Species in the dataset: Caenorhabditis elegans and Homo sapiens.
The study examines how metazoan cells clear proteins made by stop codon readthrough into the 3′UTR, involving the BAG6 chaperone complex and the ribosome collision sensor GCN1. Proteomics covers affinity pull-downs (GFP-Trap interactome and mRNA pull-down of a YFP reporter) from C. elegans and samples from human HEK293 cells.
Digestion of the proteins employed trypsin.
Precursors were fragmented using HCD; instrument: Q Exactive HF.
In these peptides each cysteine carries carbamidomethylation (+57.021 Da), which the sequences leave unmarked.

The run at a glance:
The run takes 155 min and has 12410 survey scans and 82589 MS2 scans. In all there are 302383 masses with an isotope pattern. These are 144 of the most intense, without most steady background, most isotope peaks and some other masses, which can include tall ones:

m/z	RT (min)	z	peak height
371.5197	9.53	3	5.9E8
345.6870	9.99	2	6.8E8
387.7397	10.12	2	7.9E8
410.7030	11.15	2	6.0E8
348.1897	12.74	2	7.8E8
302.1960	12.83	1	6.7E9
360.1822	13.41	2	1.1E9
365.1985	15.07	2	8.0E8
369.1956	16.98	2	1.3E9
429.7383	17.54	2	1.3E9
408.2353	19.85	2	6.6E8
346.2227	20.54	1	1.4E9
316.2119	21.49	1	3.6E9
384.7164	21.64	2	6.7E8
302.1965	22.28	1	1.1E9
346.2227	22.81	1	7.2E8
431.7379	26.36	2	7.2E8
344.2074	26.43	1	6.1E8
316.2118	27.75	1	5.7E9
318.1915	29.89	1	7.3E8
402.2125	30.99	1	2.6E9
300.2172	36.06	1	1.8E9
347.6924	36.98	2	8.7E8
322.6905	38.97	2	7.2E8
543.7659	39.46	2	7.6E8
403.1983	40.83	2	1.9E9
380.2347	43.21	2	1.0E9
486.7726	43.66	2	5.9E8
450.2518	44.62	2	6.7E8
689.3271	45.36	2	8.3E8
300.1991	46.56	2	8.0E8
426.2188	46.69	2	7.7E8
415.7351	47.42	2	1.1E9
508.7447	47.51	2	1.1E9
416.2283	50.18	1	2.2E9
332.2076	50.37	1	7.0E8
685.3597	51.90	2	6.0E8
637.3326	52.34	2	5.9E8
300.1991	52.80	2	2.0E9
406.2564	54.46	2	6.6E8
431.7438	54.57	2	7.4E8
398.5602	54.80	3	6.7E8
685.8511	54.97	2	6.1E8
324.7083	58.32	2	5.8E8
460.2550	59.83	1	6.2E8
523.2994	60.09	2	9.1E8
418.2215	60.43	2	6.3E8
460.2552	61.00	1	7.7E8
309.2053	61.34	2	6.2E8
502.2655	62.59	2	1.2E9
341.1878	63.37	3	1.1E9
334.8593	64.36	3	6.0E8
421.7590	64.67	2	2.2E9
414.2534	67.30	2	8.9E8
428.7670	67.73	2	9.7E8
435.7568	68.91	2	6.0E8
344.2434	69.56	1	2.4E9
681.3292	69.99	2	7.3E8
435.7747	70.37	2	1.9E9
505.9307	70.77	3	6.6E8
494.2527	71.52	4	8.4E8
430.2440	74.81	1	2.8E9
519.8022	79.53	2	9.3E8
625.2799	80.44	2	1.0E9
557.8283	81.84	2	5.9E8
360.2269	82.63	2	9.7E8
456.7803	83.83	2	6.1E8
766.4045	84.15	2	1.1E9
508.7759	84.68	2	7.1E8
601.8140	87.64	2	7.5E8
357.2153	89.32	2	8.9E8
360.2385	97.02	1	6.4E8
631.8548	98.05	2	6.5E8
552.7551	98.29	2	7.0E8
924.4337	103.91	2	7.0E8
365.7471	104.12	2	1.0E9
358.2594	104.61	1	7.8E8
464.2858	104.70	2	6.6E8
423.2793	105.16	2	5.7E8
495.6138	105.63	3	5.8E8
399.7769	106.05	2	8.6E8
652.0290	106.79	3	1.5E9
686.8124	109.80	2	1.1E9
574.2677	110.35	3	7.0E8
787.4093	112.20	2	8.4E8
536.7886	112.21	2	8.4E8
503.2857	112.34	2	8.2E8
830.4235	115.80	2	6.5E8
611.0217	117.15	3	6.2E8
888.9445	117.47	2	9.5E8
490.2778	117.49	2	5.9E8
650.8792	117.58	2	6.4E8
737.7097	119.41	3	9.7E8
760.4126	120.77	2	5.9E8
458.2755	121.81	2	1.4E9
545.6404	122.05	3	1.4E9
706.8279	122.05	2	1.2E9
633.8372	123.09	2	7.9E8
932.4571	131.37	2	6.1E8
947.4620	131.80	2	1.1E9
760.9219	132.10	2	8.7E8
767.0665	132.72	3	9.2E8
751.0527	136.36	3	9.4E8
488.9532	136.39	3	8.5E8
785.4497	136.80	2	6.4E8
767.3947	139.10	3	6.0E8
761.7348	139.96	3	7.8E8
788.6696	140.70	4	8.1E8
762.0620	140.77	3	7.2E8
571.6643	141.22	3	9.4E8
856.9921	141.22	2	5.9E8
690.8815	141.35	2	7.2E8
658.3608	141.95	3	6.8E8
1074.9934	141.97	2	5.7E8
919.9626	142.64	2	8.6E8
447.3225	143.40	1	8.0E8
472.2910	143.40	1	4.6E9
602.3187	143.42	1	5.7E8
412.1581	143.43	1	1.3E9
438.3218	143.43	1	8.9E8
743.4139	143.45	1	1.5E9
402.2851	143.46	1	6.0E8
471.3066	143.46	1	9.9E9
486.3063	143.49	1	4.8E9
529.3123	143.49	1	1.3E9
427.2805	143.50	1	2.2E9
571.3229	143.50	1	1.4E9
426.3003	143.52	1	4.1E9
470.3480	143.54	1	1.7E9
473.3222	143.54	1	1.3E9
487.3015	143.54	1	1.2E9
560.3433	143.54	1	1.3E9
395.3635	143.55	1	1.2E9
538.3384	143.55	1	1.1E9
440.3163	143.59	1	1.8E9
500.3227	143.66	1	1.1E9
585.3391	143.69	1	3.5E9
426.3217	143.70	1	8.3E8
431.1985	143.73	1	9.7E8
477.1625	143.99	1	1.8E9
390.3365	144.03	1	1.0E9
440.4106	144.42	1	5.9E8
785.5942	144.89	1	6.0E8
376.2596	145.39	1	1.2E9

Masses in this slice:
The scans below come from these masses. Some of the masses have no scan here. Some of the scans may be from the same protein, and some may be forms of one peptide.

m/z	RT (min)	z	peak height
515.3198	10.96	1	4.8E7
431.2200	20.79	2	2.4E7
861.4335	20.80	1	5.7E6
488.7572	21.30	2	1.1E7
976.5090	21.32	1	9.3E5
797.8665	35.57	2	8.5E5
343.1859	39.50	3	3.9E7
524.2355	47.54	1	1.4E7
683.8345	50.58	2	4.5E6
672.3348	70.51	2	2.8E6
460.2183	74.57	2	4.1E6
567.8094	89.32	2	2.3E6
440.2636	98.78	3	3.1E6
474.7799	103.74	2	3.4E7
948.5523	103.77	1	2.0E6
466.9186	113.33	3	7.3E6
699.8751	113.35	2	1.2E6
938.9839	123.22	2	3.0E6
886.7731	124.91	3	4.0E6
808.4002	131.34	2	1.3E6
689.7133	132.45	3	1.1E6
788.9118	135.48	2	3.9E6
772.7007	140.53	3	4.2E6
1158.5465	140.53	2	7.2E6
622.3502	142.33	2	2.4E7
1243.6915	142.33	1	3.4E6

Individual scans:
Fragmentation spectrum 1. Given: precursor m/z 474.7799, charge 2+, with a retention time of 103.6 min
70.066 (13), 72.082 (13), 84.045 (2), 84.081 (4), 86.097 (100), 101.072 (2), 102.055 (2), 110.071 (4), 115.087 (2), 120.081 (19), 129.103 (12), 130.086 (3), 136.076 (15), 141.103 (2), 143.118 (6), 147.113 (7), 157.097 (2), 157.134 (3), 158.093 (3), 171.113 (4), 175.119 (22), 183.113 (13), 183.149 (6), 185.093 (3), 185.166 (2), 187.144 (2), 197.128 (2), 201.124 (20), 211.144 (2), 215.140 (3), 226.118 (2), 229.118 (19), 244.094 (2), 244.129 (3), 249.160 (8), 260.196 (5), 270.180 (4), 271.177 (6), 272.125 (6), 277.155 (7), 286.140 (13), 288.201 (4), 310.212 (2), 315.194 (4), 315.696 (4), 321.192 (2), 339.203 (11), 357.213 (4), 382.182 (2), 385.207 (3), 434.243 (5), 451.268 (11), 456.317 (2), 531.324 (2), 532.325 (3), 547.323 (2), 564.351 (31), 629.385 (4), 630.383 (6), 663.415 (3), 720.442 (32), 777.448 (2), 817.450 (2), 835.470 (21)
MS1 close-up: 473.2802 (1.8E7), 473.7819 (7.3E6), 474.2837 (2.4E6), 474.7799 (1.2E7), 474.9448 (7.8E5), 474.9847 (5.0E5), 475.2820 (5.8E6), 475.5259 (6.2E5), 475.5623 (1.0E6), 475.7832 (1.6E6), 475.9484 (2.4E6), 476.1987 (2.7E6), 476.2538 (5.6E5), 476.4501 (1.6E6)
Annotated peaks: 175.119 = y1 +R | 288.201 = y2 +L | 451.268 = y3 +Y | 564.351 = y4 +L | 663.415 = y5 +V | 720.442 = y6 +G | 835.470 = y7 +D | 229.118 = b2 +LD | 286.140 = b3 +G | 385.207 = b4 +V | 158.093 = y1-NH3 | 271.177 = y2-NH3 | 434.243 = y3-NH3 | 547.323 = y4-NH3 | 817.450 = y7-H2O | 201.124 = a2 | 357.213 = a4 | 129.103 = GV-CO internal | 157.097 = GV internal | 249.160 = LY-CO internal | 270.180 = GVL internal | 272.125 = DGV internal | 277.155 = LY internal | 72.082 = imm(V) | 86.097 = imm(L/I) | 136.076 = imm(Y)
Call: LDGVLYLR
Confidence: 98%
From: Stomatin-like protein stl-1 (stl-1, H2FLJ1) (or a close relative)

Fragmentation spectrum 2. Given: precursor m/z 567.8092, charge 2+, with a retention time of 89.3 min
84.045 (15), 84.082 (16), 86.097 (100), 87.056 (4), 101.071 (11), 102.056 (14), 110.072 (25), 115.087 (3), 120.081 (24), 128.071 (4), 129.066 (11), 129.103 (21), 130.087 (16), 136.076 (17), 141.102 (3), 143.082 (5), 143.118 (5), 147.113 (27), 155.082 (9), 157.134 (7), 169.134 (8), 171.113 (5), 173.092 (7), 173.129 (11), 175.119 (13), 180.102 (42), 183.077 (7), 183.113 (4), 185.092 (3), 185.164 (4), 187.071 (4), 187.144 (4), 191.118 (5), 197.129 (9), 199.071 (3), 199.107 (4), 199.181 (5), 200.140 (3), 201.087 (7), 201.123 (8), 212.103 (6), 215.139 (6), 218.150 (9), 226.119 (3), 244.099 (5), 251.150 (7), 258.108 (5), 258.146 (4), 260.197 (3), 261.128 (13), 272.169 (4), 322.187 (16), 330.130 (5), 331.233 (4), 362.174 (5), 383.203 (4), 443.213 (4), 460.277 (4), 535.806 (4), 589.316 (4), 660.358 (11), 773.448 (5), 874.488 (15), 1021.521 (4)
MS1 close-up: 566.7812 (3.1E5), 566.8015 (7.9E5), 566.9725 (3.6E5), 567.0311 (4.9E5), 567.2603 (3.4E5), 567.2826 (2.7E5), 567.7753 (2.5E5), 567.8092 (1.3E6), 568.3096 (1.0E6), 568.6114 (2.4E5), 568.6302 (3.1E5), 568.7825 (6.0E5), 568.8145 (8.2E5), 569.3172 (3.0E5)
Annotated peaks: 147.113 = y1 +K | 218.150 = y2 +A | 331.233 = y3 +L | 460.277 = y4 +E | 589.316 = y5 +E | 660.358 = y6 +A | 773.448 = y7 +L | 874.488 = y8 +T | 1021.521 = y9 +M[Oxidation] | 261.128 = b2 +IM[Oxidation] | 362.174 = b3 +T | 129.103 = y1-H2O | 130.087 = y1-NH3 | 200.140 = y2-H2O | 201.123 = y2-NH3 | 197.129 = b2-CH4SO | 535.806 = precursor-CH4SO 2+ | 330.130 = AEE internal | 443.213 = LAEE internal | 84.045 = imm(E-H2O) | 84.082 = imm(K-NH3) | 86.097 = imm(L/I) | 102.056 = imm(E)
Call: IM[Oxidation]TLAEELAK
Confidence: 99%
From: Mannosyl-oligosaccharide 1,2-alpha-mannosidase mans-2 (mans-2, Q18788)

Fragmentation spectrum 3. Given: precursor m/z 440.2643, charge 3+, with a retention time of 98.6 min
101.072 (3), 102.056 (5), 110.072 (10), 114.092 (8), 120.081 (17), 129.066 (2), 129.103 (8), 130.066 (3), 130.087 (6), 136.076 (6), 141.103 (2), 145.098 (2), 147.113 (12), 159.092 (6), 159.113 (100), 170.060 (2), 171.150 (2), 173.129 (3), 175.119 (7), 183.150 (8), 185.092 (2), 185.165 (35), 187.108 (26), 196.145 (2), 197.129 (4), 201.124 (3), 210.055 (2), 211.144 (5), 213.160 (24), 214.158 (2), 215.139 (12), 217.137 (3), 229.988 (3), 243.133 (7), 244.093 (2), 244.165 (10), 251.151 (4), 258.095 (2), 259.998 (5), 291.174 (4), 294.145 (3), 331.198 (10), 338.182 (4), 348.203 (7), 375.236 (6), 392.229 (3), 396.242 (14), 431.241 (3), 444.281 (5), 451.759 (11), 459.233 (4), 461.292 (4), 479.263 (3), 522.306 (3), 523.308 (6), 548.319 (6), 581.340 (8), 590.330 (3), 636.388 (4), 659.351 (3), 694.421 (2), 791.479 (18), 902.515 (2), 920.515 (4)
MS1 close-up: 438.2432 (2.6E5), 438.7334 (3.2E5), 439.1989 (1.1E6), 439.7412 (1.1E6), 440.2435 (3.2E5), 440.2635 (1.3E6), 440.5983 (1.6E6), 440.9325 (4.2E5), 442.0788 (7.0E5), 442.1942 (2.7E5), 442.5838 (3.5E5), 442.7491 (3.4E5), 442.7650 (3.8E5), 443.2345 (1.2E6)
Annotated peaks: 147.113 = y1 +K | 244.165 = y2 +P | 331.198 = y3 +S | 444.281 = y4 +I | 581.340 = y5 +H | 291.174 = y5 2+ | 694.421 = y6 +I | 791.479 = y7 +P | 396.242 = y7 2+ | 920.515 = y8 +E | 187.108 = b2 +SV | 129.103 = y1-H2O | 130.087 = y1-NH3 | 902.515 = y8-H2O | 451.759 = y8-H2O 2+ | 159.113 = a2 | 173.129 = IS-CO internal | 183.150 = PI-CO internal | 185.092 = SP internal | 185.165 = VL-CO internal | 201.124 = IS internal | 211.144 = PI internal | 213.160 = VL internal | 215.139 = LE-CO internal | 243.133 = LE internal | 251.151 = IH internal | 338.182 = HIS internal | 348.203 = PIH internal | 548.319 = PIHIS internal | 102.056 = imm(E) | 110.072 = imm(H)
Call: SVVLEPIHISPK
Confidence: 99%
From: uS12 prolyl 3-hydroxylase (C17G10.1, Q09973)

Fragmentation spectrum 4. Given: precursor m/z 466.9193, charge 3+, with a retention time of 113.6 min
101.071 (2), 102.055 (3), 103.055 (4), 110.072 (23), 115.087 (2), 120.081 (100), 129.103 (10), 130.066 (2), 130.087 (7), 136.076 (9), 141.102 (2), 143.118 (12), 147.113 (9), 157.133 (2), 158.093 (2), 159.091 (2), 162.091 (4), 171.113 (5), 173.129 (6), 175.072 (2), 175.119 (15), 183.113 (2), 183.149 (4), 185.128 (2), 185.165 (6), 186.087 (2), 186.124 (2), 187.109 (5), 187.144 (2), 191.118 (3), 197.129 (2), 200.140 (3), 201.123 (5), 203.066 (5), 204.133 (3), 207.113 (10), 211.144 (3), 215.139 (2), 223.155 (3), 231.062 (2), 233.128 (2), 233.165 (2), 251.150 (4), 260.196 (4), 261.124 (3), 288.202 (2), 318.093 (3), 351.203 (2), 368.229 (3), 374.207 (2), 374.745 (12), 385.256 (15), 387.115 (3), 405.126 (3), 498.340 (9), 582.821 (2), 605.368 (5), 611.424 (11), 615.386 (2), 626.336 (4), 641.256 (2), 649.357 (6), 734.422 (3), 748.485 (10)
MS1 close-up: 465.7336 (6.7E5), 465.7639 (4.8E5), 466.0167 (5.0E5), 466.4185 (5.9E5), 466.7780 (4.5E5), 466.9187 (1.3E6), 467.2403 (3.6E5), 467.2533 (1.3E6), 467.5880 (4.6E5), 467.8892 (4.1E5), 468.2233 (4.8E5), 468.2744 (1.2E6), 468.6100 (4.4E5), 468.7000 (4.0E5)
Annotated peaks: 175.119 = y1 +R | 288.202 = y2 +L | 385.256 = y3 +P | 498.340 = y4 +I | 611.424 = y5 +L | 748.485 = y6 +H | 374.745 = y6 2+ | 582.821 = y10 2+ | 626.336 = y11 2+ +S | 158.093 = y1-NH3 | 368.229 = y3-NH3 | 207.113 = a2 | 175.072 = SD-CO internal | 183.149 = IP-CO internal | 187.109 = SV internal | 203.066 = SD internal | 211.144 = IP internal | 223.155 = HL-CO internal | 231.062 = DD internal | 251.150 = HL internal | 318.093 = SDD internal | 405.126 = SDDS internal | 110.072 = imm(H) | 120.081 = imm(F)
Call: FSDDSVHLIPLR
Confidence: 99%
From: Chromobox protein homolog hpl-1 (hpl-1, G5EET5)

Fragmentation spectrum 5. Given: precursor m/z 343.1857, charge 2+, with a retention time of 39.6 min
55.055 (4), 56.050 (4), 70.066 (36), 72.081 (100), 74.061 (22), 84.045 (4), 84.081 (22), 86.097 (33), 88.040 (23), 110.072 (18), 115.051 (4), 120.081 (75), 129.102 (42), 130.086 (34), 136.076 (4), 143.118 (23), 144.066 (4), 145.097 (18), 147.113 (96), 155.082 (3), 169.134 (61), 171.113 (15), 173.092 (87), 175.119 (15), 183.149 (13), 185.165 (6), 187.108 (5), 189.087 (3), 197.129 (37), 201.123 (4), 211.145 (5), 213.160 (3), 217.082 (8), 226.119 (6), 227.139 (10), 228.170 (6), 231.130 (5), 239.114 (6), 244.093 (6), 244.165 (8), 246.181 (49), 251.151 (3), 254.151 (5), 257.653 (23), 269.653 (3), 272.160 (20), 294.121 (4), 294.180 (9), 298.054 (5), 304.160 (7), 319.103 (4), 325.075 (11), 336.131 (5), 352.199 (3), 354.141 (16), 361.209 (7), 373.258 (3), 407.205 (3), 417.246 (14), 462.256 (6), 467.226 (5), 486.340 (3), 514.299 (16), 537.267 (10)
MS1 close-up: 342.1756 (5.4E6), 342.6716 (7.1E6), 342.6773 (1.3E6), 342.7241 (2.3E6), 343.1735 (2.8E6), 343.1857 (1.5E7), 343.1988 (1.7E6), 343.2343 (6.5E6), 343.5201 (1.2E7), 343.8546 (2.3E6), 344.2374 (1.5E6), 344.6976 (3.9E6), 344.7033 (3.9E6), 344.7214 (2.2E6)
Annotated peaks: none made
Call: not identified

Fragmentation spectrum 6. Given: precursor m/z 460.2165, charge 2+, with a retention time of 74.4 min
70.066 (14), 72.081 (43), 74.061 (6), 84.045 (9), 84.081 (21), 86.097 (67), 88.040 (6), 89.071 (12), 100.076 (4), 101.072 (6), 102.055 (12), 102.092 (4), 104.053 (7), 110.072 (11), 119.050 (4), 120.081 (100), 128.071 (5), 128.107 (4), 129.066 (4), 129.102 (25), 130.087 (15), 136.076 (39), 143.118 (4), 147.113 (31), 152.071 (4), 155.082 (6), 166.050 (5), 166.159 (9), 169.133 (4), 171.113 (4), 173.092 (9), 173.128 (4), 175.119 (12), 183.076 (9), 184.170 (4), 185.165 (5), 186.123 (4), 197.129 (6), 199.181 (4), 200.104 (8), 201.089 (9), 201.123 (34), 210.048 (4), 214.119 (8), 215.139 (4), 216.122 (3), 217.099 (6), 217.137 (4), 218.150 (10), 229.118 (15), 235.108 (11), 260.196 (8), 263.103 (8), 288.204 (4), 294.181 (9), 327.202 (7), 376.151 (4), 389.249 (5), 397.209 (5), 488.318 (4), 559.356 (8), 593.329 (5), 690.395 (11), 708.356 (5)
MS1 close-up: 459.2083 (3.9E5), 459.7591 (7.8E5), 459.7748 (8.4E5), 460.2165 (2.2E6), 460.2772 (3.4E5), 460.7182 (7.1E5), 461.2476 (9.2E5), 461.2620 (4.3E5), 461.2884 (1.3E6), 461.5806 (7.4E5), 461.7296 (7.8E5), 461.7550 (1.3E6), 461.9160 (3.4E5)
Annotated peaks: none made
Call: unassigned

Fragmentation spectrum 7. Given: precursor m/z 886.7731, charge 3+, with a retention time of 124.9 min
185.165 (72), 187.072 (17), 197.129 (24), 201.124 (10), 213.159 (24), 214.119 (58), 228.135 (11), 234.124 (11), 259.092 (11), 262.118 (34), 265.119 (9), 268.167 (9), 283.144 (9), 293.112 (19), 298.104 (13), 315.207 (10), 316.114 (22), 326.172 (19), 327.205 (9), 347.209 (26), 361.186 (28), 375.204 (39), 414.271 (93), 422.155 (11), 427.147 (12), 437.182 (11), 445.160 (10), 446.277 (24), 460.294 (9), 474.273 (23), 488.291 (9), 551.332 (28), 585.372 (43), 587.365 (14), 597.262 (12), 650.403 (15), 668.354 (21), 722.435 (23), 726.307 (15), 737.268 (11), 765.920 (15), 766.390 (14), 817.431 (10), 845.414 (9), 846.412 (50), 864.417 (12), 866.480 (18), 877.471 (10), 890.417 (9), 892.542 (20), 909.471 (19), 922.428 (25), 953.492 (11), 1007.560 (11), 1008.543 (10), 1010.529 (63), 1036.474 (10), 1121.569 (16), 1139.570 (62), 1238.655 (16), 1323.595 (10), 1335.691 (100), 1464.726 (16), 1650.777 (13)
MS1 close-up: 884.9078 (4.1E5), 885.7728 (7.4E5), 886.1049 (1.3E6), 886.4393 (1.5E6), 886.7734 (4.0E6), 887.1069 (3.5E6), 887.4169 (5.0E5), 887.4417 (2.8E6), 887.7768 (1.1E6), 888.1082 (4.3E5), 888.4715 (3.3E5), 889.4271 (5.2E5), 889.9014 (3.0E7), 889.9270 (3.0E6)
Annotated peaks: 414.271 = y4 | 551.332 = y5 +H | 650.403 = y6 +V | 866.480 = y8 +SE | 953.492 = y9 +S | 1010.529 = y10 +G | 1139.570 = y11 +E | 1238.655 = y12 +V | 1335.691 = y13 +P | 668.354 = y13 2+ | 1464.726 = y14 +E | 1650.777 = y16 +GE | 890.417 = y17 2+ +E | 1036.474 = y19 2+ +YE | 213.159 = b2 +VL | 327.205 = b4 +GG | 474.273 = b5 +F | 587.365 = b6 +I | 1323.595 = b12 | 1121.569 = y11-H2O | 185.165 = a2 | 446.277 = a5 | 187.072 = EG internal | 197.129 = PV internal | 228.135 = LGG internal | 259.092 = EE internal | 262.118 = GGF internal | 265.119 = YE-CO internal | 268.167 = PGL internal | 293.112 = YE internal | 298.104 = EEG-H2O internal | 316.114 = EEG internal | 326.172 = EPV internal | 375.204 = LGGF internal | 422.155 = YEE internal | 445.160 = EEGE internal
Call: VLGGFIYEEGEEPVEGSSEVHPGLK
Confidence: 99%
From: Major sperm protein (tag-267, Q23205)

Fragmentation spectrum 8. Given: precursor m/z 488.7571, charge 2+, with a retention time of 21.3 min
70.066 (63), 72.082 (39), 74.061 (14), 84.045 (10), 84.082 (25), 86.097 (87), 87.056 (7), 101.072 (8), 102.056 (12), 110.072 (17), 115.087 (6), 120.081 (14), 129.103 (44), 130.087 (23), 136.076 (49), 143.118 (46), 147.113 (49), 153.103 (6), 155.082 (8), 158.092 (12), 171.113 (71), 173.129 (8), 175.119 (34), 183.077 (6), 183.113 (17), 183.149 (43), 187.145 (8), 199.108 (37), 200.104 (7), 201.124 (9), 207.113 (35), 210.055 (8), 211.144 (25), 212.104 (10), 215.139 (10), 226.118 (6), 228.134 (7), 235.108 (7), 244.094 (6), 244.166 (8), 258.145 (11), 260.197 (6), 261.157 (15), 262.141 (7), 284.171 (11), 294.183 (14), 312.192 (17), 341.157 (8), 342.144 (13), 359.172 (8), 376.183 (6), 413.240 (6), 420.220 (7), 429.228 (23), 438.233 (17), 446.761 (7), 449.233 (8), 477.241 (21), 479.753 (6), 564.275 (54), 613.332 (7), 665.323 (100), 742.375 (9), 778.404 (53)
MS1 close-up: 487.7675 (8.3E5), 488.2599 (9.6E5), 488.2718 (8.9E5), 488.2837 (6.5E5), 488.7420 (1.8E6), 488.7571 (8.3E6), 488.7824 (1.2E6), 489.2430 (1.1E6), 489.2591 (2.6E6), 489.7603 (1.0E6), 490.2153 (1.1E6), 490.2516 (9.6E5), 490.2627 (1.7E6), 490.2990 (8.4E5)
Annotated peaks: 175.119 = y1 +R | 420.220 = y4 +SSA | 477.241 = y5 +G | 564.275 = y6 +S | 665.323 = y7 +T | 778.404 = y8 +L | 438.233 = y9 2+ +P | 199.108 = b2 +TP | 312.192 = b3 +L | 413.240 = b4 +T | 158.092 = y1-NH3 | 429.228 = y9-H2O 2+ | 294.183 = b3-H2O | 74.061 = a1 | 171.113 = a2 | 479.753 = precursor-H2O 2+ | 183.149 = PL-CO internal | 187.145 = LT-CO internal | 211.144 = PL internal | 215.139 = LT internal | 70.066 = imm(P) | 86.097 = imm(L/I)
Call: TPLTSGSSAR
Confidence: 99%
From: CUB domain-containing protein (CELE_H34I24.2, O76672)

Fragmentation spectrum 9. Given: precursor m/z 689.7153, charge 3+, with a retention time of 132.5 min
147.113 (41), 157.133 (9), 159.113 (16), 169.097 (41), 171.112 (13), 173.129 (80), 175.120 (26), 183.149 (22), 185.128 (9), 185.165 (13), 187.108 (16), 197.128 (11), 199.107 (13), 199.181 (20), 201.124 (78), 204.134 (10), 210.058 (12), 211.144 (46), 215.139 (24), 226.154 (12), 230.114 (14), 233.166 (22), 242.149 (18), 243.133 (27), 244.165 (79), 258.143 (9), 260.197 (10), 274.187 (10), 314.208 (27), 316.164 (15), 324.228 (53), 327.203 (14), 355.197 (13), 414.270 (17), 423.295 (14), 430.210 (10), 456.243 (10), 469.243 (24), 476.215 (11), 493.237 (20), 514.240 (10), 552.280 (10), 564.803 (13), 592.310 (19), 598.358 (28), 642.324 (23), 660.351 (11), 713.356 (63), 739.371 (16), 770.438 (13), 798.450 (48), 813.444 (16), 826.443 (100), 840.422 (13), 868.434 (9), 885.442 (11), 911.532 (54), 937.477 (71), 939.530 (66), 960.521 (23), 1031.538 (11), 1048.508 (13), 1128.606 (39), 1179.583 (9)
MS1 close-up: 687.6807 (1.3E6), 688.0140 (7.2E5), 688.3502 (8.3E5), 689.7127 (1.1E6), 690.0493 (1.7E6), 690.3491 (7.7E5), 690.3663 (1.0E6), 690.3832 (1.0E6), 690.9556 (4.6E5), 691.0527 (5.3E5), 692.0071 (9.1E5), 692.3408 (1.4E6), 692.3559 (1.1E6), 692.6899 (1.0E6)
Annotated peaks: 147.113 = y1 +K | 244.165 = y2 +P | 414.270 = y4 +GI | 598.358 = y6 +PS | 813.444 = y8 +NT | 960.521 = y9 +F | 1031.538 = y10 +A | 1128.606 = y11 +P | 564.803 = y11 2+ | 642.324 = b6 | 713.356 = b7 +A | 826.443 = b8 +L | 939.530 = b9 +L | 226.154 = y2-H2O | 242.149 = y5-H2O 2+ | 798.450 = a8 | 911.532 = a9 | 258.143 = SGI internal | 316.164 = PAF internal | 324.228 = LLP internal | 355.197 = PSGI internal | 430.210 = PAFN internal
Call: AREVGEALLPAFNTPSGIPK
Confidence: 99%
From: Mannosyl-oligosaccharide 1,2-alpha-mannosidase mans-2 (mans-2, Q18788)

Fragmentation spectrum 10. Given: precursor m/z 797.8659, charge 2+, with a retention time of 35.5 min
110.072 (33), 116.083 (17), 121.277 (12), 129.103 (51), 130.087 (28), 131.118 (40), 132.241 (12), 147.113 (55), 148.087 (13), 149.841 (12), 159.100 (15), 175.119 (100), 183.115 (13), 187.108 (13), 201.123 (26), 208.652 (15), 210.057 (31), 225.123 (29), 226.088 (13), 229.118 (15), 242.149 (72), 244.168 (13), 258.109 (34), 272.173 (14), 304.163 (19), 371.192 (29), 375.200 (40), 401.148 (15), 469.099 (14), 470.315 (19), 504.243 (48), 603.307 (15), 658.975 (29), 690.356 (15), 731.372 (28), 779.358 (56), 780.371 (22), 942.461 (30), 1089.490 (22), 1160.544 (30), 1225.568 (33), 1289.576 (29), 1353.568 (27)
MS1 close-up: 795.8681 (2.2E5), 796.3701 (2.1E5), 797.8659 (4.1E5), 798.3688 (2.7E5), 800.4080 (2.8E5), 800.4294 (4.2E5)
Annotated peaks: 175.119 = y1 +R | 304.163 = y2 +E | 375.200 = y3 +A | 504.243 = y4 +E | 603.307 = y5 +V | 731.372 = y6 +Q | 1353.568 = y11 | 242.149 = b2 +IQ | 371.192 = b3 +E | 942.461 = y8-CH4SO | 1160.544 = y10-CH4SO | 1289.576 = y11-CH4SO | 225.123 = b2-NH3
Call: IQEAM[Oxidation]QM[Oxidation]QVEAER
Confidence: 99%
From: Stomatin-like protein stl-1 (stl-1, H2FLJ1)

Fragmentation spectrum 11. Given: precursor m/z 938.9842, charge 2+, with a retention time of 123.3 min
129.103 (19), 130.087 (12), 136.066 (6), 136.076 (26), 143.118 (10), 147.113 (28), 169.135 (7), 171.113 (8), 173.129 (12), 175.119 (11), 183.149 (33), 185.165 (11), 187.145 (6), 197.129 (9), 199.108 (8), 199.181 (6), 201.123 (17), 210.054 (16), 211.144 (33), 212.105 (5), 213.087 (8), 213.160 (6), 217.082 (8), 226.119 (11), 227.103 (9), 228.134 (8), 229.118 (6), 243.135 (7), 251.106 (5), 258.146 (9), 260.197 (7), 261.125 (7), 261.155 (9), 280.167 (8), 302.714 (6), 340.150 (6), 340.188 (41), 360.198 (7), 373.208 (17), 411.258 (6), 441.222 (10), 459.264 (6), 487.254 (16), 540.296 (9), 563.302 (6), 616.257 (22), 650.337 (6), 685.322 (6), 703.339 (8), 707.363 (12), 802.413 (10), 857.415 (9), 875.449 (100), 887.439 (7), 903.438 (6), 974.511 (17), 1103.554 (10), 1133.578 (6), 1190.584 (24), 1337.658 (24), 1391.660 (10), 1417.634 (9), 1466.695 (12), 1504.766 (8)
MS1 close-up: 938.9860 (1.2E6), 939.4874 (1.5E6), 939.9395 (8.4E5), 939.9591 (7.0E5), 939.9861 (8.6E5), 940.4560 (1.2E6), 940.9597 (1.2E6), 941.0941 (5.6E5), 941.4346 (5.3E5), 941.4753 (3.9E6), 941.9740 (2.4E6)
Annotated peaks: 147.113 = y1 +K | 260.197 = y2 +I | 563.302 = y5 +TSD | 650.337 = y6 +S | 707.363 = y7 +G | 875.449 = y9 +PA | 974.511 = y10 +V | 1103.554 = y11 +E | 1190.584 = y12 +S | 1337.658 = y13 +F | 1466.695 = y14 +E | 201.123 = b2 +VT | 411.258 = b4 +PL | 540.296 = b5 +E | 903.438 = b8 +FSE | 129.103 = y1-H2O | 130.087 = y1-NH3 | 280.167 = b3-H2O | 173.129 = a2 | 226.119 = PAG internal | 340.188 = PLE internal | 487.254 = PLEF internal
Call: VTPLEFSEVPAGSTSDIK
Confidence: 99%
From: Matrix metalloproteinase-C (zmp-3, G5EBU3)

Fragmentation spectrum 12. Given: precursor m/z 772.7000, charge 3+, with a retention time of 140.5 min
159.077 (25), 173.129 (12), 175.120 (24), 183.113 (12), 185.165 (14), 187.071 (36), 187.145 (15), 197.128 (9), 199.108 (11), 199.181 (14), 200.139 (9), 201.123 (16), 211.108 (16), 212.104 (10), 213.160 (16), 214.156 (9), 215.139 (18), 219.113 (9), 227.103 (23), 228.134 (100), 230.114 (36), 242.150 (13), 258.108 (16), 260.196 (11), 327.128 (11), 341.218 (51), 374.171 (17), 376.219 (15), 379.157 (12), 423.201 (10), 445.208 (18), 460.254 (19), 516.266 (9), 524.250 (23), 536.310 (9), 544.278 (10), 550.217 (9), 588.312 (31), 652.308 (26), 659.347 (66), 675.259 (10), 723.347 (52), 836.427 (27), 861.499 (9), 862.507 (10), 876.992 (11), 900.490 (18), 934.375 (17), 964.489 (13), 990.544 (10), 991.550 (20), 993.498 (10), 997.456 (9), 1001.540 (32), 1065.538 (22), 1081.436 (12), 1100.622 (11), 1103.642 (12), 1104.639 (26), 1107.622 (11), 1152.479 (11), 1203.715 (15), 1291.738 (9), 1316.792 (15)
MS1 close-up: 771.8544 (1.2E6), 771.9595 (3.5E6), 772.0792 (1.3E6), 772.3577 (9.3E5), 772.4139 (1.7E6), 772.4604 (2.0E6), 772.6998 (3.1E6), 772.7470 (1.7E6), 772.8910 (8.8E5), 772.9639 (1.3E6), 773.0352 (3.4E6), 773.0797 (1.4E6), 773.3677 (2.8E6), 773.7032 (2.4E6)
Annotated peaks: 175.120 = y1 +R | 423.201 = y3 +TM[Oxidation] | 212.104 = y3 2+ | 524.250 = y4 +T | 652.308 = y5 +Q | 723.347 = y6 +A | 836.427 = y7 +L | 964.489 = y8 +Q | 1065.538 = y9 +T | 159.077 = b2 +AS | 379.157 = b4 +YG | 934.375 = b9 | 1081.436 = b10 +F | 1152.479 = b11 +A | 460.254 = y4-CH4SO | 588.312 = y5-CH4SO | 659.347 = y6-CH4SO | 900.490 = y8-CH4SO | 1001.540 = y9-CH4SO | 374.171 = PEF internal | 445.208 = PEFA internal | 544.278 = PEFAV internal
Call: ASYGVDDPEFAVTQLAQTTM[Oxidation]R
Confidence: 99%
From: Stomatin-like protein stl-1 (stl-1, H2FLJ1)

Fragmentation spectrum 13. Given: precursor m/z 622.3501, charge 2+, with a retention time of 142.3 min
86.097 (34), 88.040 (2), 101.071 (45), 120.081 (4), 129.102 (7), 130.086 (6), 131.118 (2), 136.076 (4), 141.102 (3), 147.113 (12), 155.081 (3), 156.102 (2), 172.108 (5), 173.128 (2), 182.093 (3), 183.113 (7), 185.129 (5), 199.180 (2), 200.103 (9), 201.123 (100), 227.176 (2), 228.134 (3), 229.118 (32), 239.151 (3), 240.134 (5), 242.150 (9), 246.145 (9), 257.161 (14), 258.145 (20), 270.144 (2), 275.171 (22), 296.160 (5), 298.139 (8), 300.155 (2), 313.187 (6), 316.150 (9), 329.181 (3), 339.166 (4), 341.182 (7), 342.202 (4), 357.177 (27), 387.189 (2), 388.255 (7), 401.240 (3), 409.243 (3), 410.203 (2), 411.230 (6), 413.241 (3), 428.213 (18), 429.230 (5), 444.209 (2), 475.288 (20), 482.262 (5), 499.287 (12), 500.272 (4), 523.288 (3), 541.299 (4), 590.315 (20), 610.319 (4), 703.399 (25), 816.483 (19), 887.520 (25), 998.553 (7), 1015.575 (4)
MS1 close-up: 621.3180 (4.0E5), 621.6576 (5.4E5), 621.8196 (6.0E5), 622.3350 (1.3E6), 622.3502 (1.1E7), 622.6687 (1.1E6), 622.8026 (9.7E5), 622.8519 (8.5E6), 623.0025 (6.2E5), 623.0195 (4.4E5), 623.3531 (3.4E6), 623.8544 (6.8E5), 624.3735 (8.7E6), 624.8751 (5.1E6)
Annotated peaks: 147.113 = y1 +K | 275.171 = y2 +Q | 388.255 = y3 +I | 475.288 = y4 +S | 590.315 = y5 +D | 703.399 = y6 +L | 816.483 = y7 +L | 887.520 = y8 +A | 1015.575 = y9 +Q | 229.118 = b2 +DL | 357.177 = b3 +Q | 428.213 = b4 +A | 541.299 = b5 +L | 129.102 = y1-H2O | 130.086 = y1-NH3 | 257.161 = y2-H2O | 258.145 = y2-NH3 | 998.553 = y9-NH3 | 499.287 = y9-H2O 2+ | 339.166 = b3-H2O | 410.203 = b4-H2O | 523.288 = b5-H2O | 88.040 = a1 | 201.123 = a2 | 329.181 = a3 | 172.108 = QA-CO internal | 185.129 = AL internal | 199.180 = LL-CO internal | 200.103 = QA internal | 227.176 = LL internal | 242.150 = LQ internal | 298.139 = LDS-H2O internal | 313.187 = LQA internal | 316.150 = LDS internal | 342.202 = LLD internal | 413.241 = ALLD internal | 444.209 = DSIQ internal | 86.097 = imm(L/I) | 101.071 = imm(Q)
Call: DLQALLDSIQK
Confidence: 99%
From: CUB domain-containing protein (CELE_H34I24.2, O76672)

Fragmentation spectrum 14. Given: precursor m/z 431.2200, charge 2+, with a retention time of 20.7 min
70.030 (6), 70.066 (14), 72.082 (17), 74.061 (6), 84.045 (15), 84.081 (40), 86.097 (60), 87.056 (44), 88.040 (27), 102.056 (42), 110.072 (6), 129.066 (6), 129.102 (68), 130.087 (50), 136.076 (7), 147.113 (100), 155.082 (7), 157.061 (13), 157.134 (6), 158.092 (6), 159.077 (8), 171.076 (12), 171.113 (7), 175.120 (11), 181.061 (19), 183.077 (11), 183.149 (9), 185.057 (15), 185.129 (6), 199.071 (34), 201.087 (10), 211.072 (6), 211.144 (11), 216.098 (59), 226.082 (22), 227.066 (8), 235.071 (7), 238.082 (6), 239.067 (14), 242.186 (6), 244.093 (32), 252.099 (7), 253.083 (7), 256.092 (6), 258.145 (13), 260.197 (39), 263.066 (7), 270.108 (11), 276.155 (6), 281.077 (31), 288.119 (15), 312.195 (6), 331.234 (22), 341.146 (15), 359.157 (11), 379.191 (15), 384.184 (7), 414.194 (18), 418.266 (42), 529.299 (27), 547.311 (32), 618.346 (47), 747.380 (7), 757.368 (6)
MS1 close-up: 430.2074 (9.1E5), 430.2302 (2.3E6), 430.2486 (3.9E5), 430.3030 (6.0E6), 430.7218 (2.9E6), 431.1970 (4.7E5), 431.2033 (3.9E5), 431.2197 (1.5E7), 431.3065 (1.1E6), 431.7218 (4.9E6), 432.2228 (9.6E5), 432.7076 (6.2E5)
Annotated peaks: 147.113 = y1 +K | 260.197 = y2 +L | 331.234 = y3 +A | 418.266 = y4 +S | 547.311 = y5 +E | 618.346 = y6 +A | 244.093 = b2 +NE | 129.102 = y1-H2O | 130.087 = y1-NH3 | 242.186 = y2-H2O | 529.299 = y5-H2O | 226.082 = b2-H2O | 227.066 = b2-NH3 | 87.056 = a1 | 216.098 = a2 | 157.134 = AL-CO internal | 159.077 = SA internal | 183.077 = EA-H2O internal | 185.129 = AL internal | 201.087 = EA internal | 270.108 = AES-H2O internal | 288.119 = AES internal | 359.157 = AESA internal | 84.045 = imm(E-H2O) | 84.081 = imm(K-NH3) | 86.097 = imm(L/I) | 102.056 = imm(E)
Call: NEAESALK
Confidence: 99%
From: Isoform a of Facilitated glucose transporter protein 1 (fgt-1, O44827-2) (or a close relative)

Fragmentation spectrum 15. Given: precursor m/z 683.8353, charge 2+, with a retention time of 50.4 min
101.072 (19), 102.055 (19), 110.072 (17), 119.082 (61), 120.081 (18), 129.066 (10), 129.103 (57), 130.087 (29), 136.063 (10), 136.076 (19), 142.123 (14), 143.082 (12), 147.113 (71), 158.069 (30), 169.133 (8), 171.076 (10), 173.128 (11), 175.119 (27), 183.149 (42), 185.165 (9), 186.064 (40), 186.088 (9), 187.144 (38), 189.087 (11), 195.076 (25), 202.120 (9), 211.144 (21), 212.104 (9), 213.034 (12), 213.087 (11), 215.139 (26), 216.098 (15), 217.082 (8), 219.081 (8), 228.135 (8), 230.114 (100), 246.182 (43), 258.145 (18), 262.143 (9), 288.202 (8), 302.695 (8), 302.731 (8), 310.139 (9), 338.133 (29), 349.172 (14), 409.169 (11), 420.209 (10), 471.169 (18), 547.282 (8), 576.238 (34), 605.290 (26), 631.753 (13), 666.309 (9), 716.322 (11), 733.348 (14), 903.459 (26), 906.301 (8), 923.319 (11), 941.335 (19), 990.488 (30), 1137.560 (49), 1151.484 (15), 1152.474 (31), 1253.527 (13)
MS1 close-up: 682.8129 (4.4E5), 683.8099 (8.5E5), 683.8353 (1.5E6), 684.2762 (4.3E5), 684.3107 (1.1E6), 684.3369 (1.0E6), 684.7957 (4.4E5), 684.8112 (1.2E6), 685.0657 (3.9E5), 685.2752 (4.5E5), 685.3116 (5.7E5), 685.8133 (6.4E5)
Annotated peaks: 147.113 = y1 +K | 262.143 = y2 +D | 349.172 = y3 +S | 420.209 = y4 +A | 605.290 = y6 +GQ | 733.348 = y7 +Q | 903.459 = y9 +GL | 990.488 = y10 +S | 1137.560 = y11 +F | 230.114 = b2 +TQ | 129.103 = y1-H2O | 130.087 = y1-NH3 | 716.322 = y7-NH3 | 212.104 = b2-H2O | 213.087 = b2-NH3 | 202.120 = a2 | 258.145 = SGL internal | 101.072 = imm(Q) | 120.081 = imm(F)
Call: TQFSGLQGQASDK
Confidence: 99%
From: CUB domain-containing protein (CELE_H34I24.2, O76672)

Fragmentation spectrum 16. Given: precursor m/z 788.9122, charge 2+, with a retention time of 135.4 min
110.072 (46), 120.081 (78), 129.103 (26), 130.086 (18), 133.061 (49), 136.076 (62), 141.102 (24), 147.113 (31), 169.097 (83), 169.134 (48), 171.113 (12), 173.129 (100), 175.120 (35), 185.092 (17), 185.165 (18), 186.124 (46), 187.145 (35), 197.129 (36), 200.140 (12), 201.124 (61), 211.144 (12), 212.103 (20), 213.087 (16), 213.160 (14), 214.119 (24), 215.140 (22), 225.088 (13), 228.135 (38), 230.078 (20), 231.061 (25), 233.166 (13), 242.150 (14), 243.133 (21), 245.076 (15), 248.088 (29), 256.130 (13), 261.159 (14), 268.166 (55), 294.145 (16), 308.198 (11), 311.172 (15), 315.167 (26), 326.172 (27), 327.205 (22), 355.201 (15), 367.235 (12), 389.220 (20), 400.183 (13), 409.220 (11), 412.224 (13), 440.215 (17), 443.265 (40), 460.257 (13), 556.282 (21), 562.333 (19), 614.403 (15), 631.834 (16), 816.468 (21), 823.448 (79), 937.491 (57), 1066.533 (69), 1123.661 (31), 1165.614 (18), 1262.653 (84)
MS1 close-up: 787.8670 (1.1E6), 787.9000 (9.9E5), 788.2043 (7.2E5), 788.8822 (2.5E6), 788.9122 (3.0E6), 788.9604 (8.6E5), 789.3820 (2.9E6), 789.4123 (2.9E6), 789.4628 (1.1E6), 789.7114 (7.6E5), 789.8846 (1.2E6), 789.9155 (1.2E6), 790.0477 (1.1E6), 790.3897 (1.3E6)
Annotated peaks: 175.120 = y1 +R | 409.220 = y3 +SF | 823.448 = y7 | 937.491 = y8 +N | 1066.533 = y9 +E | 1165.614 = y10 +V | 1262.653 = y11 +P | 631.834 = y11 2+ | 201.124 = b2 +SI | 315.167 = b3 +N | 412.224 = b4 +P | 173.129 = a2 | 268.166 = PAV internal | 311.172 = NPV internal | 326.172 = PVE internal | 440.215 = NPVE internal | 120.081 = imm(F)
Call: SINPVENPAVFSFR
Confidence: 99%
From: uS12 prolyl 3-hydroxylase (C17G10.1, Q09973)

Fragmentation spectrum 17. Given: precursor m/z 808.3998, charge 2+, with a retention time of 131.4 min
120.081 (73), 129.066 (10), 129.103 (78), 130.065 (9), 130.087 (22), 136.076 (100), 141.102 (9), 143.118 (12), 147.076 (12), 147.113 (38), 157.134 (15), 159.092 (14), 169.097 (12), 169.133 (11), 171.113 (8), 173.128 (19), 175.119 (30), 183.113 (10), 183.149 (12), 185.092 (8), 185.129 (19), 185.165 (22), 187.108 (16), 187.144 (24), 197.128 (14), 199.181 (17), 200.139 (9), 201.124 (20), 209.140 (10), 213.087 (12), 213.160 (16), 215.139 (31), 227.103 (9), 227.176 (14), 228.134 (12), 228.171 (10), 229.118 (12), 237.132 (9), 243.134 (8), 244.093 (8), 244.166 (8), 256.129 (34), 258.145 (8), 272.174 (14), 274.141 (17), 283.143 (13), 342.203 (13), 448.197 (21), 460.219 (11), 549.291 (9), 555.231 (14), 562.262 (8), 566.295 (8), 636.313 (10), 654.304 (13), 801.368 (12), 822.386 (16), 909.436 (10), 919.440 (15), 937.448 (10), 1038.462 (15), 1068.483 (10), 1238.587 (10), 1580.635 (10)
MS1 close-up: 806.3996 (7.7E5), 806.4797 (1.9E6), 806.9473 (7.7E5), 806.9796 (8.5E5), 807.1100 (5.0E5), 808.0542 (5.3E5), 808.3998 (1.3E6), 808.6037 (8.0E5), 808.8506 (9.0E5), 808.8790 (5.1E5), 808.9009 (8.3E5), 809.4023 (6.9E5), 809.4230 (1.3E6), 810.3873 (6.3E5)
Annotated peaks: 147.113 = y1 +K | 549.291 = y5 | 636.313 = y6 +S | 822.386 = y7 +W | 909.436 = y8 +S | 1038.462 = y9 +E | 1238.587 = y11 +SI | 215.139 = b2 +LT | 129.103 = y1-H2O | 130.087 = y1-NH3 | 197.128 = b2-H2O | 187.144 = a2 | 136.076 = imm(Y) | 159.092 = imm(W)
Call: LTYSIESWSSDLSK
Confidence: 99%
From: Matrix metalloproteinase-C (zmp-3, G5EBU3)

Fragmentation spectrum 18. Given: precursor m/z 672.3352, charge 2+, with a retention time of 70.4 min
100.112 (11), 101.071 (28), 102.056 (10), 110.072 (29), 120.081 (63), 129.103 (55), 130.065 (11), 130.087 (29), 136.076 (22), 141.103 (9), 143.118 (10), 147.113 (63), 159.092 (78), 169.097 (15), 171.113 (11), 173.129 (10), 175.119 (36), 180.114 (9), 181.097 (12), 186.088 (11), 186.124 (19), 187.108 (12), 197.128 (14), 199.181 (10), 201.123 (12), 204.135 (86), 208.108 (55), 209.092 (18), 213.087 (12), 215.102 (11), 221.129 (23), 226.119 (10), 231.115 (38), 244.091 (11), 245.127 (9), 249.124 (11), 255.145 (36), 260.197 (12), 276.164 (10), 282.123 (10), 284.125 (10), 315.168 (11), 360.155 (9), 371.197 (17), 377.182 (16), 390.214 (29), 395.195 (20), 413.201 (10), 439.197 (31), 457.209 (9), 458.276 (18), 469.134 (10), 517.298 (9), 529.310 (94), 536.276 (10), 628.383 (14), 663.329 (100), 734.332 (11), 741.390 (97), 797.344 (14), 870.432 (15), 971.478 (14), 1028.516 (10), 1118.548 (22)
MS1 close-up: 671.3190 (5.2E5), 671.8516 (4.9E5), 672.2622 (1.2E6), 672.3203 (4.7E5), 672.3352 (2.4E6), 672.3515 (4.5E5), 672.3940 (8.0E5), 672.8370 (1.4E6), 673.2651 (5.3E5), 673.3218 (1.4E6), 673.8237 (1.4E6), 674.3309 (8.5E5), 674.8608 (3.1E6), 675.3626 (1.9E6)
Annotated peaks: 175.119 = y1 +R | 458.276 = y4 +PVS | 529.310 = y5 +A | 741.390 = y7 +PD | 371.197 = y7 2+ | 870.432 = y8 +E | 971.478 = y9 +T | 1118.548 = y10 +F | 226.119 = b2 +QP | 245.127 = y2-NH3 | 208.108 = b2-H2O | 209.092 = b2-NH3 | 457.209 = b4-NH3 | 797.344 = b7-H2O | 101.071 = a1 | 663.329 = precursor-H2O 2+ | 141.103 = AP-CO internal | 169.097 = AP internal | 187.108 = VS internal | 197.128 = PV internal | 213.087 = PD internal | 221.129 = FT-CO internal | 231.115 = FT-H2O internal | 249.124 = FT internal | 284.125 = PDA internal | 102.056 = imm(E) | 120.081 = imm(F)
Call: QPFTEPDAPVSR
Confidence: 99%
From: Uncharacterized protein (CELE_W05B5.1, F5GUH2)

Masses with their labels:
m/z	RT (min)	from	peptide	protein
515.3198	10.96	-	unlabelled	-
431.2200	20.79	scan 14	NEAESALK	fgt-1 (or a close relative)
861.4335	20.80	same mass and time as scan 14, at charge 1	NEAESALK	fgt-1 (or a close relative)
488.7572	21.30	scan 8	TPLTSGSSAR	CUB domain-containing protein (O76672)
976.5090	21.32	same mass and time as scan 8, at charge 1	TPLTSGSSAR	CUB domain-containing protein (O76672)
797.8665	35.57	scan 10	IQEAM[Oxidation]QM[Oxidation]QVEAER	stl-1
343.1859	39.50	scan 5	unlabelled	-
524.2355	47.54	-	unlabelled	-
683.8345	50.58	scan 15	TQFSGLQGQASDK	CUB domain-containing protein (O76672)
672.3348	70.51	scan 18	QPFTEPDAPVSR	Uncharacterized protein (F5GUH2)
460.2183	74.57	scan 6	unlabelled	-
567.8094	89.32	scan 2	IM[Oxidation]TLAEELAK	mans-2
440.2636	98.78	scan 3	SVVLEPIHISPK	C17G10.1
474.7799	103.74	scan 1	LDGVLYLR	stl-1 (or a close relative)
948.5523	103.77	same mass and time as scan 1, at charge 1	LDGVLYLR	stl-1 (or a close relative)
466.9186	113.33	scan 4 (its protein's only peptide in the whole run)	FSDDSVHLIPLR	hpl-1 (rests on one peptide)
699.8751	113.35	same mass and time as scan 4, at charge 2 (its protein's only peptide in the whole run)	FSDDSVHLIPLR	hpl-1 (rests on one peptide)
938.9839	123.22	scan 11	VTPLEFSEVPAGSTSDIK	zmp-3
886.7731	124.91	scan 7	VLGGFIYEEGEEPVEGSSEVHPGLK	tag-267
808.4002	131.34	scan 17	LTYSIESWSSDLSK	zmp-3
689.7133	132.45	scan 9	AREVGEALLPAFNTPSGIPK	mans-2
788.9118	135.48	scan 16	SINPVENPAVFSFR	C17G10.1
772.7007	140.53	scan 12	ASYGVDDPEFAVTQLAQTTM[Oxidation]R	stl-1
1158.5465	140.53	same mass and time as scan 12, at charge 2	ASYGVDDPEFAVTQLAQTTM[Oxidation]R	stl-1
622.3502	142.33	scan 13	DLQALLDSIQK	CUB domain-containing protein (O76672)
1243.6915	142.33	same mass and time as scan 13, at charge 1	DLQALLDSIQK	CUB domain-containing protein (O76672)

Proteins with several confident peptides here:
- Scans 1, 10 and 12: 3 peptides of Stomatin-like protein stl-1 (stl-1, H2FLJ1). These scans cover residues 101-108, 115-135 and 186-198 of its 324 residues. 1 of the peptides could also come from a close relative.
- Scans 2 and 9: 2 peptides of Mannosyl-oligosaccharide 1,2-alpha-mannosidase mans-2 (mans-2, Q18788). These scans cover residues 251-270 and 445-454 of its 590 residues.
- Scans 3 and 16: 2 peptides of uS12 prolyl 3-hydroxylase (C17G10.1, Q09973). These scans cover residues 24-35 and 103-116 of its 480 residues.
- Scans 8, 13 and 15: 3 peptides of CUB domain-containing protein (CELE_H34I24.2, O76672). These scans cover residues 161-173, 190-200 and 387-396 of its 458 residues.
- Scans 11 and 17: 2 peptides of Matrix metalloproteinase-C (zmp-3, G5EBU3). These scans cover residues 145-158 and 175-192 of its 579 residues.